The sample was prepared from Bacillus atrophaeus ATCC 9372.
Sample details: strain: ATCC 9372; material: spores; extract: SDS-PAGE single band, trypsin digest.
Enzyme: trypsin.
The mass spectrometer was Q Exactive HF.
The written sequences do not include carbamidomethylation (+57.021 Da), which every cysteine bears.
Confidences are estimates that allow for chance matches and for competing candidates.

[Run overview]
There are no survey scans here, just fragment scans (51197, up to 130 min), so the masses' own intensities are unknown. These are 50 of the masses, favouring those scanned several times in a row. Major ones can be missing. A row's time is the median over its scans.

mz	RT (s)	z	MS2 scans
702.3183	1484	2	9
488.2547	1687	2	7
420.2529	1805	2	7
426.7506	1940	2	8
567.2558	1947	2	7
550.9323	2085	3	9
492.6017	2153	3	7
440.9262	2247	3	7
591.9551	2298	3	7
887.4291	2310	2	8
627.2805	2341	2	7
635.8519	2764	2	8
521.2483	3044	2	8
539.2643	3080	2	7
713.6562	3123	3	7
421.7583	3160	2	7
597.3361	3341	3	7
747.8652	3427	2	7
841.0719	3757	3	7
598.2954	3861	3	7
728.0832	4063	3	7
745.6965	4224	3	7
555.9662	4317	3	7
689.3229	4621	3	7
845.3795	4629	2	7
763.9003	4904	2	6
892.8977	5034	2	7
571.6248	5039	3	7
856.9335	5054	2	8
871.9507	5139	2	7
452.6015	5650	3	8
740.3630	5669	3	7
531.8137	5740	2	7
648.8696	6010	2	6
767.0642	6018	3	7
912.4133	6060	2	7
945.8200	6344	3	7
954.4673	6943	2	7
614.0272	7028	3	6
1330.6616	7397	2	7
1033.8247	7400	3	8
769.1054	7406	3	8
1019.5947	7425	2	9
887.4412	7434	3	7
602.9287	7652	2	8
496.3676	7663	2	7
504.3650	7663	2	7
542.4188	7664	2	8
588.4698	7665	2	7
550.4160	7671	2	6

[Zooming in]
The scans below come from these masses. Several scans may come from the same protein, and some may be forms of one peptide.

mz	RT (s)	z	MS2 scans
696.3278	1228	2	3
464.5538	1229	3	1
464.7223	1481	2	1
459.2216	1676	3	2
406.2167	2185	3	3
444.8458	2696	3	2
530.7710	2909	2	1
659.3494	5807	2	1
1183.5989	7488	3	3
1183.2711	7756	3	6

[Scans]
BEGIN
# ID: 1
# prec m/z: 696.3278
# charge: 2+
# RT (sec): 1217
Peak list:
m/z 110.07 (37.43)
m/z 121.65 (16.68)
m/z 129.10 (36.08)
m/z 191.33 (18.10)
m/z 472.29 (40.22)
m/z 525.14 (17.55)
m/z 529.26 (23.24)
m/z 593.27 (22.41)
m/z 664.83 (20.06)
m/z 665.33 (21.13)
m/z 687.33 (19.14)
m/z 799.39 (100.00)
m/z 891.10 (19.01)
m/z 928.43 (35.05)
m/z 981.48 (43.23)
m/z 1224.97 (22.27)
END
Interpreted peaks: 472.29 [y4+]; 529.26 [b5-CH4SO+]; 593.27 [b5+]; 687.33 [precursor-H2O++]; 799.39 [y7+]; 928.43 [y8+]
Peptide call: M[+15.9949]STKEPDDTPVR, probable

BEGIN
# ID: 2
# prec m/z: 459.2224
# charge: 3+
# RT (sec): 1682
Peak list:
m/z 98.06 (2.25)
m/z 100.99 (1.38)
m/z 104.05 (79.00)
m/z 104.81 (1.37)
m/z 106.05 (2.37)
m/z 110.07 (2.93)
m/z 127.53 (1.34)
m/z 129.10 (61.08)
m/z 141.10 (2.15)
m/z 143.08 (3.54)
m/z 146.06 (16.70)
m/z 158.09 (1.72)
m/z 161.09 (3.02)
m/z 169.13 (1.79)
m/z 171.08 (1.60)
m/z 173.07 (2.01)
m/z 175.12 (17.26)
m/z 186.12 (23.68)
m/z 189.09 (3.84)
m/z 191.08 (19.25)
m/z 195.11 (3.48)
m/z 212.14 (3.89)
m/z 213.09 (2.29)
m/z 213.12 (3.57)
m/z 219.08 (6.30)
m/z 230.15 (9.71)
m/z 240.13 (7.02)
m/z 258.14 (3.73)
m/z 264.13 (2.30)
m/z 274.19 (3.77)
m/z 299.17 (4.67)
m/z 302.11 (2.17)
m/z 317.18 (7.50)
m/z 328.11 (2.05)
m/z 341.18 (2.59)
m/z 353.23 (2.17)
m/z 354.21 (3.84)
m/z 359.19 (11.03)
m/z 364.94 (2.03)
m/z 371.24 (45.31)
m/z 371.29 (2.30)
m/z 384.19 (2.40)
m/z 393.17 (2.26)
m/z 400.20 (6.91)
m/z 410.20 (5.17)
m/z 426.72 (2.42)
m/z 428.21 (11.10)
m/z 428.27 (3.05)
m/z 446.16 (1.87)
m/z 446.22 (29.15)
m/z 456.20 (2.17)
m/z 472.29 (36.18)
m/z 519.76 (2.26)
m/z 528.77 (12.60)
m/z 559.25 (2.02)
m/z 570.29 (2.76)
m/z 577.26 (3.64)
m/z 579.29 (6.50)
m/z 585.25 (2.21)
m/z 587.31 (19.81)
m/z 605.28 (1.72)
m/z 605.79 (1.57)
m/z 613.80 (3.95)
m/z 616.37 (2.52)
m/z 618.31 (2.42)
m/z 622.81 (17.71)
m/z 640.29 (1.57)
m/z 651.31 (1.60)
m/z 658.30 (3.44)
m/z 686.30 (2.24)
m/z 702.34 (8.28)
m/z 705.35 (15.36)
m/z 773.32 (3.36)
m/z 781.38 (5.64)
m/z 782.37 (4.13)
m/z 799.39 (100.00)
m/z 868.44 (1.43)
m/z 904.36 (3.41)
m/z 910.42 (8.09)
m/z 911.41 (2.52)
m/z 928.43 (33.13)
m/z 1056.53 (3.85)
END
Against scan 1, this peptide measures about 16.00 Da lighter. Recurring here: that scan's y4+, y7+ and y8+. Moved by the same mass: scan 1's b5+ to 577.26.
Interpreted peaks: 104.05 [M immonium]; 158.09 [y1-NH3+]; 161.09 [int(ST-CO)]; 171.08 [int(ST-H2O)]; 175.12 [y1+]; 186.12 [y3++]; 189.09 [int(ST)]; 191.08 [a2+]; 212.14 [int(TK-H2O)]; 213.09 [int(PD)]; 219.08 [b2+]; 230.15 [int(TK)]; 240.13 [int(KE-H2O)]; 258.14 [int(KE)]; 274.19 [y2+]; 299.17 [int(STK-H2O)]; 302.11 [b3-H2O+]; 317.18 [int(STK)]; 341.18 [int(TKE-H2O)]; 353.23 [y3-H2O+]; 354.21 [y3-NH3+]; 359.19 [int(TKE)]; 371.24 [y3+]; 400.20 [y7++]; 446.22 [int(STKE)]; 456.20 [y8-NH3++]; 472.29 [y4+]; 519.76 [y9-H2O++]; 528.77 [y9++]; 559.25 [b5-H2O+]; 570.29 [y5-NH3+]; 577.26 [b5+]; 579.29 [y10++]; 587.31 [y5+]; 613.80 [y11-H2O++]; 622.81 [y11++]; 702.34 [y6+]; 781.38 [y7-H2O+]; 782.37 [y7-NH3+]; 799.39 [y7+]; 904.36 [b8+]; 910.42 [y8-H2O+]; 911.41 [y8-NH3+]; 928.43 [y8+]; 1056.53 [y9+]
Peptide call: MSTKEPDDTPVR, confident

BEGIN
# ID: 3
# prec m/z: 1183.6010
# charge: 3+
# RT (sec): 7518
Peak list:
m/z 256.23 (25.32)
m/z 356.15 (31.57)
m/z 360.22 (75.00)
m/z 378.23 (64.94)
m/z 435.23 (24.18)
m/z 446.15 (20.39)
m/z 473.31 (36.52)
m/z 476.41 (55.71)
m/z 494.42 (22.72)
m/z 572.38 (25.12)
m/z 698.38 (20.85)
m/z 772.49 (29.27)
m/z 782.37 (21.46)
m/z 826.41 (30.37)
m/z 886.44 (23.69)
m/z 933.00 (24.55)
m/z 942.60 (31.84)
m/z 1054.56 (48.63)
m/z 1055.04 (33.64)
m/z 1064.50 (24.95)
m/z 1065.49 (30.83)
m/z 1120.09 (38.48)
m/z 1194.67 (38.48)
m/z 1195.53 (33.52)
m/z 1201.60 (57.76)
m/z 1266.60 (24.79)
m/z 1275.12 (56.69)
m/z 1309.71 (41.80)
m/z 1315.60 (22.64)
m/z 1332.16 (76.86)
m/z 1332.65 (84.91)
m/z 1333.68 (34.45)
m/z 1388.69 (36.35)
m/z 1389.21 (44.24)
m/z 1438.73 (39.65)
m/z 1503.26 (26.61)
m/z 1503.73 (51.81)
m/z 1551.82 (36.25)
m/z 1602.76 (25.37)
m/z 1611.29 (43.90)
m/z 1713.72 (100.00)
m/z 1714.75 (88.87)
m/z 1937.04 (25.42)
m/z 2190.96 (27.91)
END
Interpreted peaks: 378.23 [y8-NH3++]; 473.31 [y5+]; 572.38 [y6+]; 772.49 [y8+]; 886.44 [b8+]; 933.00 [y18++]; 942.60 [y10+]; 1054.56 [y21++]; 1120.09 [y22++]; 1194.67 [y12+]; 1201.60 [y23++]; 1309.71 [y13+]; 1332.16 [y25++]; 1388.69 [y26++]; 1438.73 [y14+]; 1503.26 [y28++]; 1551.82 [y15+]; 1602.76 [y30-NH3++]; 1611.29 [y30++]
Peptide call: TIISEN[+0.9840]NLNFYMTAAAELLEDHDAVTVVAAAIK, possible; else TIISENN[+0.9840]LNFYMTAAAELLEDHDAVTVVAAAIK, unlikely; else TIISENNLN[+0.9840]FYMTAAAELLEDHDAVTVVAAAIK, unlikely

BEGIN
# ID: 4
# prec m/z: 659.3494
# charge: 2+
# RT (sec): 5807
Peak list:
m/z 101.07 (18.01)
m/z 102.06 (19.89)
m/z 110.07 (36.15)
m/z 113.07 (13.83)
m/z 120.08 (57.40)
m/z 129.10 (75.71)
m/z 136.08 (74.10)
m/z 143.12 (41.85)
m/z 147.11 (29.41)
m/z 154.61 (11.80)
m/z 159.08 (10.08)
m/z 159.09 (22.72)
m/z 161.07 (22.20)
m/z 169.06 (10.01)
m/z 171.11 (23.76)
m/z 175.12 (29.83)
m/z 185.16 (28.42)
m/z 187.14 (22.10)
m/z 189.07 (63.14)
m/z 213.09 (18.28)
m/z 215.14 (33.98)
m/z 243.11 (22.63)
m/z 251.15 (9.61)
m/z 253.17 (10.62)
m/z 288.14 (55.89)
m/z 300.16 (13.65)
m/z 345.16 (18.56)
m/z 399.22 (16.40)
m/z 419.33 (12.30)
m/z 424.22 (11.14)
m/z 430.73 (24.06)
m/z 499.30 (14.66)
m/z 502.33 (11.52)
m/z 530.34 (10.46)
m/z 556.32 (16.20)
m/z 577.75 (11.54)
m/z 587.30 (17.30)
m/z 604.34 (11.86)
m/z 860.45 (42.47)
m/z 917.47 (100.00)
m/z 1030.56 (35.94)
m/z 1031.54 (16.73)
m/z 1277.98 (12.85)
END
Interpreted peaks: 102.06 [E immonium]; 129.10 [y1-H2O+]; 147.11 [y1+]; 161.07 [a2+]; 189.07 [b2+]; 288.14 [b3+]; 430.73 [y7++]; 502.33 [y4+]; 860.45 [y7+]; 917.47 [y8+]; 1030.56 [y9+]
Peptide call: GMVIGPTCLLEK, confident

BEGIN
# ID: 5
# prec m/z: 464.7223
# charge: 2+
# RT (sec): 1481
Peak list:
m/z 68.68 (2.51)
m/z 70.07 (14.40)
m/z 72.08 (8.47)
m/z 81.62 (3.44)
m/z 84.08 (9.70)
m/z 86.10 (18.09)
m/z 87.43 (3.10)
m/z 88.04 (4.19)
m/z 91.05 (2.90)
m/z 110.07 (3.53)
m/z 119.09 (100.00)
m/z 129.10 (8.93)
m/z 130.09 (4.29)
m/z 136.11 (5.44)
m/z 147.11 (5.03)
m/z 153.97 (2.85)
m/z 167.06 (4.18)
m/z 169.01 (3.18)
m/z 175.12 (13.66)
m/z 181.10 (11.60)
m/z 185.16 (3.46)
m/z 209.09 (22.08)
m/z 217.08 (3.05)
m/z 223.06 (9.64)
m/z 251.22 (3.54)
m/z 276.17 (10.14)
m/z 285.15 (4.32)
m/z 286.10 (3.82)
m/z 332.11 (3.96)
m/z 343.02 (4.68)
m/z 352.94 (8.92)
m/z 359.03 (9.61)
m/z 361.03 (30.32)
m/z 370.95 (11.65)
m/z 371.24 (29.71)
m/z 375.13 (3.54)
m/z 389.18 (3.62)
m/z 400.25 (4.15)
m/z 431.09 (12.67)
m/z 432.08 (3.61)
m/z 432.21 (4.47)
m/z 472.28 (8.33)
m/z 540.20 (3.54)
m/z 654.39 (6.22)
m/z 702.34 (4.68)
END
Compared with scan 2, the neutral mass is about 447.22 Da lighter. The peaks in common include scan 2's y1+, y3+, y4+ and y6+.
Interpreted peaks: 70.07 [P immonium]; 72.08 [V immonium]; 88.04 [D immonium]; 175.12 [y1+]; 209.09 [b2-H2O+]; 285.15 [y5-H2O++]; 332.11 [int(DDT)]; 371.24 [y3+]; 472.28 [y4+]; 540.20 [b5-H2O+]; 702.34 [y6+]
Peptide call: EPDDTPVR, confident

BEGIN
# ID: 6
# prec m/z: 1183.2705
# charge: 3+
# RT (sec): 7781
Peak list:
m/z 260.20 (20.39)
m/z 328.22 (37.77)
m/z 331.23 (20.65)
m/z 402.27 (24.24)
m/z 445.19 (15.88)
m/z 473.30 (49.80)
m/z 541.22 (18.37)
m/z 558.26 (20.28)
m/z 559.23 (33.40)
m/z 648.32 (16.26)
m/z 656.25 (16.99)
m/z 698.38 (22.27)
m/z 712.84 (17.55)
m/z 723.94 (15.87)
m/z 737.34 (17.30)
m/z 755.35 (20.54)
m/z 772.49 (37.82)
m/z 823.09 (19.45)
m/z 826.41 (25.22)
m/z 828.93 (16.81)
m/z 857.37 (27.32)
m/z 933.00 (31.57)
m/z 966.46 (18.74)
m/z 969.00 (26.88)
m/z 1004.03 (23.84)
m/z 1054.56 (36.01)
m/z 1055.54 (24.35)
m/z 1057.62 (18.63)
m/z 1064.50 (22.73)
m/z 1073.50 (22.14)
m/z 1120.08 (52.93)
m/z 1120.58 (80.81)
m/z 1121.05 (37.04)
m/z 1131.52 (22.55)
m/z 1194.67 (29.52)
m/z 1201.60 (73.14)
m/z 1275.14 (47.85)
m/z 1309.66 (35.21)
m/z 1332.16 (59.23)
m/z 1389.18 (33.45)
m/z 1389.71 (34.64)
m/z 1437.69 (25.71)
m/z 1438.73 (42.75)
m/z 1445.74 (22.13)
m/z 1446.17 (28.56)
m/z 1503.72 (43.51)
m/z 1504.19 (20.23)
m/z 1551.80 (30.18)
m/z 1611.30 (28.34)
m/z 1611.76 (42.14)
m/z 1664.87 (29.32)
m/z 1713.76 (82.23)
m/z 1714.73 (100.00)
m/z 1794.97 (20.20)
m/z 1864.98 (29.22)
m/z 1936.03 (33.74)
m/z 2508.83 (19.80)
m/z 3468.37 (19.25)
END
Interpreted peaks: 260.20 [y2+]; 328.22 [b3+]; 331.23 [y3+]; 402.27 [y4+]; 473.30 [y5+]; 755.35 [b7-NH3+]; 772.49 [y8+]; 933.00 [y18++]; 1004.03 [y20++]; 1054.56 [y21++]; 1057.62 [y11+]; 1120.08 [y22++]; 1120.58 [y22++ iso1]; 1194.67 [y12+]; 1201.60 [y23++]; 1275.14 [y24++]; 1309.66 [b11+]; 1332.16 [y25++]; 1438.73 [y14+]; 1445.74 [y27++]; 1551.80 [y15+]; 1864.98 [y18+]; 1936.03 [y19+]
Peptide call: TIISENNLNFYMTAAAELLEDHDAVTVVAAAIK, confident

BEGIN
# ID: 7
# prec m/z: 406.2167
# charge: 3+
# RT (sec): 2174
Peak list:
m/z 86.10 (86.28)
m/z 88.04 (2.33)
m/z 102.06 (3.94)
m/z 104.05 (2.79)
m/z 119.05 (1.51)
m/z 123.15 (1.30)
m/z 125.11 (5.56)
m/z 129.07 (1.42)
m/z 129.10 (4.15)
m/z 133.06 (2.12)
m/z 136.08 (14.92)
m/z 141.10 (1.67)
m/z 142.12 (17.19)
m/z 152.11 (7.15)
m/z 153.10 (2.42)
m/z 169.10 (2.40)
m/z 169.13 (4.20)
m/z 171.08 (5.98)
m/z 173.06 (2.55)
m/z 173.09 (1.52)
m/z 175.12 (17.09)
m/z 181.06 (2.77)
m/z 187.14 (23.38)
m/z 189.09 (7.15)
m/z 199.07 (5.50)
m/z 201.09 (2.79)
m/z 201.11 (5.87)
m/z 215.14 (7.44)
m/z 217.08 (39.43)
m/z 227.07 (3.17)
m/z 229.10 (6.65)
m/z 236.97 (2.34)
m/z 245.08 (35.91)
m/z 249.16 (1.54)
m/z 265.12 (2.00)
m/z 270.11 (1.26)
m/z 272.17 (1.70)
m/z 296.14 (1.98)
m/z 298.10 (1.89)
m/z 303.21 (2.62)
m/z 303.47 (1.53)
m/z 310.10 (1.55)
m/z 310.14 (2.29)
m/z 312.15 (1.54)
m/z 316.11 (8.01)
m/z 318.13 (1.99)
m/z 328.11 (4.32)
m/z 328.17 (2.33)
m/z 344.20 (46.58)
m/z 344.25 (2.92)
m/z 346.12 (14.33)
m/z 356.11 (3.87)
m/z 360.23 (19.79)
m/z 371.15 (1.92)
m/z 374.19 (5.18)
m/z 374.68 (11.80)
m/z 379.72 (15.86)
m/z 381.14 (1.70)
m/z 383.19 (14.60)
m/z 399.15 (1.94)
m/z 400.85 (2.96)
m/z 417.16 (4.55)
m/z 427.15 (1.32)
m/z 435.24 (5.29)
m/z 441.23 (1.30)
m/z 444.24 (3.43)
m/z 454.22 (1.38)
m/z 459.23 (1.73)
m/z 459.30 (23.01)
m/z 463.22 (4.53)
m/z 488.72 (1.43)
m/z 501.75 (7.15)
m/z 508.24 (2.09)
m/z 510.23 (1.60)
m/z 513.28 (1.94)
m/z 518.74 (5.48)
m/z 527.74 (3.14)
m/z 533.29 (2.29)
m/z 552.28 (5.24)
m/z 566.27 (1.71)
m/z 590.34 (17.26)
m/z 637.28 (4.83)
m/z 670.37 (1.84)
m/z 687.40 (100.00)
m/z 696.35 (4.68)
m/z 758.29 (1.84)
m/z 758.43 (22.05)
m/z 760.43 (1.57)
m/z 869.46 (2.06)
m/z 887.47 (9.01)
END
Interpreted peaks: 86.10 [L/I immonium]; 88.04 [D immonium]; 102.06 [E immonium]; 104.05 [M immonium]; 141.10 [int(AP-CO)]; 169.10 [int(AP)]; 173.09 [int(EA-CO)]; 175.12 [y1+]; 187.14 [a2+]; 189.09 [int(TD-CO)]; 199.07 [int(TD-H2O)]; 201.09 [int(EA)]; 201.11 [int(PM-CO)]; 215.14 [b2+]; 217.08 [int(TD)]; 227.07 [int(DE-H2O)]; 229.10 [int(PM)]; 245.08 [int(DE)]; 298.10 [int(DEA-H2O)]; 303.21 [y2+]; 316.11 [int(DEA)]; 328.11 [int(TDE-H2O)]; 328.17 [int(PMV)]; 344.20 [y6++]; 346.12 [int(TDE)]; 360.23 [y3+]; 379.72 [y7++]; 417.16 [int(TDEA)]; 435.24 [y8-H2O++]; 444.24 [y8++]; 459.30 [y4+]; 501.75 [y9++]; 552.28 [y10++]; 590.34 [y5+]; 670.37 [y6-NH3+]; 687.40 [y6+]; 758.43 [y7+]; 869.46 [y8-H2O+]; 887.47 [y8+]
Peptide call: LTDEAPMVGKR, confident

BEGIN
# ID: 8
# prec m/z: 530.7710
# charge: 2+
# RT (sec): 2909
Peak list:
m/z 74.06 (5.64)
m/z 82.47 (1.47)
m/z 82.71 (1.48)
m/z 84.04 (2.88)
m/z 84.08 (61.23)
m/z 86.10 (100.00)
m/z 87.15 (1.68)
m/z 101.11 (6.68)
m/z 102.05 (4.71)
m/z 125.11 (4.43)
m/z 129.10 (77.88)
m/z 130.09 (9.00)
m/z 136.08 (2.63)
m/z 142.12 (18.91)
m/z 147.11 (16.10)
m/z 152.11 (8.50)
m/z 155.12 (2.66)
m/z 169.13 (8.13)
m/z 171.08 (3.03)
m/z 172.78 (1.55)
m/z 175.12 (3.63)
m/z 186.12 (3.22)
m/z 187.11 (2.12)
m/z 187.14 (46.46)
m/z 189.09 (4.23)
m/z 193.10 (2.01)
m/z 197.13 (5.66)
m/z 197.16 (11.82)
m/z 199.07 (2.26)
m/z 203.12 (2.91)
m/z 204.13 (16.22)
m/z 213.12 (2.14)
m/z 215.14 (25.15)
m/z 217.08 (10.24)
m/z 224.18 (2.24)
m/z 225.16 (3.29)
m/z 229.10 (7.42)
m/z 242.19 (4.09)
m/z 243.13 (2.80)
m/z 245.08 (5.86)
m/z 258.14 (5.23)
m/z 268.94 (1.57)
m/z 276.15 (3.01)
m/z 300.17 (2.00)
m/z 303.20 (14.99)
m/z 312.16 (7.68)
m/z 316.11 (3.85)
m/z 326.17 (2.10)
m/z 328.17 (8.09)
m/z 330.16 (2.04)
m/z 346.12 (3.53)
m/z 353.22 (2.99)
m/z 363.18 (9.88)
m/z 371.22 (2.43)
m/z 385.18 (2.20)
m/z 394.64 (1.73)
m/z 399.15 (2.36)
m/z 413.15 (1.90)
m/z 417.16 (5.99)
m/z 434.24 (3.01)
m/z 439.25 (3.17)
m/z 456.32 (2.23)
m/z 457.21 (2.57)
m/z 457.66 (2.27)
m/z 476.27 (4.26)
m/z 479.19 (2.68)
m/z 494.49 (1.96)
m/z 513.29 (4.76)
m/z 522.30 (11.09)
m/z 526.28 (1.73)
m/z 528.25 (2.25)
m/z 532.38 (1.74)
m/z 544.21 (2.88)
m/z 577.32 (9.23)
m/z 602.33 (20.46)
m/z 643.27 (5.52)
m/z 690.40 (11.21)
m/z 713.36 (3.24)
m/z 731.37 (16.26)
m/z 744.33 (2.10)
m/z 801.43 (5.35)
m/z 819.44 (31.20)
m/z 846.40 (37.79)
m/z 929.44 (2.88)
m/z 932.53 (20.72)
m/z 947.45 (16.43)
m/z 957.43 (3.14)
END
Compared with scan 7, this peptide measures about 156.10 Da lighter. Recurring here: that scan's b2+. Moved by the same mass: that scan's y2+ to 147.11 (y1+ here), y3+ to 204.13 (y2+ here), y4+ to 303.20 (y3+ here), y5+ to 434.24 (y4+ here), y7+ to 602.33 (y6+ here).
Interpreted peaks: 74.06 [T immonium]; 84.04 [E-H2O immonium]; 84.08 [K-NH3 immonium]; 86.10 [L/I immonium]; 101.11 [K immonium]; 102.05 [E immonium]; 129.10 [y1-H2O+]; 130.09 [y1-NH3+]; 147.11 [y1+]; 186.12 [y2-H2O+]; 187.11 [y2-NH3+]; 187.14 [a2+]; 189.09 [int(TD-CO)]; 197.13 [b2-H2O+]; 199.07 [int(TD-H2O)]; 204.13 [y2+]; 215.14 [b2+]; 217.08 [int(TD)]; 229.10 [int(PM)]; 245.08 [int(DE)]; 303.20 [y3+]; 312.16 [b3-H2O+]; 316.11 [int(DEA)]; 328.17 [int(PMV)]; 346.12 [int(TDE)]; 417.16 [int(TDEA)]; 434.24 [y4+]; 602.33 [y6+]; 713.36 [y7-H2O+]; 731.37 [y7+]; 846.40 [y8+]; 929.44 [y9-H2O+]; 947.45 [y9+]
Peptide call: LTDEAPMVGK, confident
Apparently also in the isolation window: KIEITLSEK [z=2] - 242.19 [b2+]; 276.15 [y2+]; 363.18 [y3+]; 476.27 [y4+]; 577.32 [y5+]; 690.40 [y6+]; 819.44 [y7+]; 932.53 [y8+]

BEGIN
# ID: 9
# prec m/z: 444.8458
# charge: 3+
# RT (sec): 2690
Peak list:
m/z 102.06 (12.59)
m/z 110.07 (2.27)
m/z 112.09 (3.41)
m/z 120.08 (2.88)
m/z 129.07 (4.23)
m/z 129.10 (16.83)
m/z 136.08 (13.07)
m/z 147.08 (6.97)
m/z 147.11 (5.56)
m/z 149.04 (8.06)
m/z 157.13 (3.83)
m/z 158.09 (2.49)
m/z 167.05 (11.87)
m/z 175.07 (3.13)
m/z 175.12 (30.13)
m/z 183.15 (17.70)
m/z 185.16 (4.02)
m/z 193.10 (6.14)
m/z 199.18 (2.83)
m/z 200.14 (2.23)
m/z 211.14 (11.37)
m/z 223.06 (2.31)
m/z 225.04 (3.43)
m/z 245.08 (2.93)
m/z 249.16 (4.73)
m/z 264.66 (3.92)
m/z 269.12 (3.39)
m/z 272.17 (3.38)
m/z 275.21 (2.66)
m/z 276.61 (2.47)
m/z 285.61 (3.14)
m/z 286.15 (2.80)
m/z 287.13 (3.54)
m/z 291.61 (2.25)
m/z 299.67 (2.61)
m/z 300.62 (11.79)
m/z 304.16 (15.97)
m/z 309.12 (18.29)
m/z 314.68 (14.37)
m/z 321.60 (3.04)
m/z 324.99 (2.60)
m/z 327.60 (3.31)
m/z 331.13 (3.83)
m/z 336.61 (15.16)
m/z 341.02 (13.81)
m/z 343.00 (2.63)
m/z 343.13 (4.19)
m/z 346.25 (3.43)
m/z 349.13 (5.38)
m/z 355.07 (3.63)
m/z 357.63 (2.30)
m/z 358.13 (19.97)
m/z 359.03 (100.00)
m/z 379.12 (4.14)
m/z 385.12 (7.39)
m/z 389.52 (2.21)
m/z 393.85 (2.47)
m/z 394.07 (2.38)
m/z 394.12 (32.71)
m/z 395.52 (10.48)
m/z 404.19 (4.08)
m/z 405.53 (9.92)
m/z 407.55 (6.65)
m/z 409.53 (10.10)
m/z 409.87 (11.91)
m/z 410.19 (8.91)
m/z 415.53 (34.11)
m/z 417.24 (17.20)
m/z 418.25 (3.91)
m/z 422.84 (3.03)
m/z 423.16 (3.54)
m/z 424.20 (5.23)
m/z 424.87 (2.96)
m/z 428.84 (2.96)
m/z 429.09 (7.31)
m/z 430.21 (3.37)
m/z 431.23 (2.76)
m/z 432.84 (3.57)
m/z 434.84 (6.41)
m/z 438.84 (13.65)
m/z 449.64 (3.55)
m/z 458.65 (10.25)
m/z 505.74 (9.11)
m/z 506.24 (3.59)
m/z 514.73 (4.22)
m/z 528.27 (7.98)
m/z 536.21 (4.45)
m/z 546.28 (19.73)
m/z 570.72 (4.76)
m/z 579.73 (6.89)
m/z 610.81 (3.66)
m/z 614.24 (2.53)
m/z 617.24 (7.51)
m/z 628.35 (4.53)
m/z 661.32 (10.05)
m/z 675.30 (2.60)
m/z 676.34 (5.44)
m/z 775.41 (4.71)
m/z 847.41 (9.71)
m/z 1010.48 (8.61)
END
Interpreted peaks: -
Peptide call: unassigned

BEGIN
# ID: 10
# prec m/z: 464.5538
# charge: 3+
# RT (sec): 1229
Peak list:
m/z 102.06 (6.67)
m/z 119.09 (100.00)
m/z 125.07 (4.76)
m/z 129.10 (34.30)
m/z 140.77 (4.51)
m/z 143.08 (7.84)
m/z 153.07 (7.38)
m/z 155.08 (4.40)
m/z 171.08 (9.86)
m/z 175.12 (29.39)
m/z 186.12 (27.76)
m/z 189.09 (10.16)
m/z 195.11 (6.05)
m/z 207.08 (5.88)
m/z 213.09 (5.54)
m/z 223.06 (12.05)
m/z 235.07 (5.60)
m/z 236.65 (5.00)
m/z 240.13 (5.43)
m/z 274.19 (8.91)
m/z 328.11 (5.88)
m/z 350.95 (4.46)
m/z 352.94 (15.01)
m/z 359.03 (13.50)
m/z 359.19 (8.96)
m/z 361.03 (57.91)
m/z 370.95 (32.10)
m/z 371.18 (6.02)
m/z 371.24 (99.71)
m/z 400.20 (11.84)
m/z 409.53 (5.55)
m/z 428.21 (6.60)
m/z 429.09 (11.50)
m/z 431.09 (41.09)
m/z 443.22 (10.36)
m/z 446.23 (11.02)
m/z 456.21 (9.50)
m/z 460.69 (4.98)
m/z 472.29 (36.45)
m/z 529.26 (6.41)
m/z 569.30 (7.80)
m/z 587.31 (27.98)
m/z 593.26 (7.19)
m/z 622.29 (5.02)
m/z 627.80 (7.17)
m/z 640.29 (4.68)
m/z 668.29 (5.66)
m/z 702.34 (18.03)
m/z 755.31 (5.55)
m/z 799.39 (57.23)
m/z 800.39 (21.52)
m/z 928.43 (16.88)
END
Same neutral mass as scan 1, at another charge and at about the same time. Shared peaks include scan 1's b5+, y4+, y7+ and y8+.
Interpreted peaks: 102.06 [E immonium]; 171.08 [b2-CH4SO+]; 175.12 [y1+]; 186.12 [y3++]; 189.09 [int(ST)]; 207.08 [a2+]; 213.09 [int(PD)]; 235.07 [b2+]; 236.65 [y4++]; 274.19 [y2+]; 328.11 [int(PDD)]; 359.19 [int(TKE)]; 371.24 [y3+]; 400.20 [y7++]; 443.22 [precursor-CH4SO+++]; 446.23 [int(STKE)]; 456.21 [y8-NH3++]; 460.69 [b8++]; 472.29 [y4+]; 529.26 [b5-CH4SO+]; 569.30 [y5-H2O+]; 587.31 [y5+]; 593.26 [b5+]; 702.34 [y6+]; 799.39 [y7+]; 928.43 [y8+]
Peptide call: M[+15.9949]STKEPDDTPVR, confident

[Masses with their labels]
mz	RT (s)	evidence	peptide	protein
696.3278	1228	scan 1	M[+15.9949]STKEPDDTPVR	cshA
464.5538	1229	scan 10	M[+15.9949]STKEPDDTPVR	cshA
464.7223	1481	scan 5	EPDDTPVR	cshA
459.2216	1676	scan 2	MSTKEPDDTPVR	cshA
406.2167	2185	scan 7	LTDEAPMVGKR	cshA
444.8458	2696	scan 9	unlabelled	-
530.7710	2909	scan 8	LTDEAPMVGK	cshA
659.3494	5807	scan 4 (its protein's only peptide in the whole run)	GMVIGPTCLLEK	moaC (rests on one peptide)
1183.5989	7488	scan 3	TIISEN[+0.9840]NLNFYMTAAAELLEDHDAVTVVAAAIK (site uncertain)	cshA
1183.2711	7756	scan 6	TIISENNLNFYMTAAAELLEDHDAVTVVAAAIK	cshA

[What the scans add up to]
- Scans 1, 2, 3, 5, 6, 7, 8 and 10: 5 peptides of DEAD-box ATP-dependent RNA helicase CshA (cshA, A0ABM5M4I0). These scans cover residues 389-444 of its 497 residues.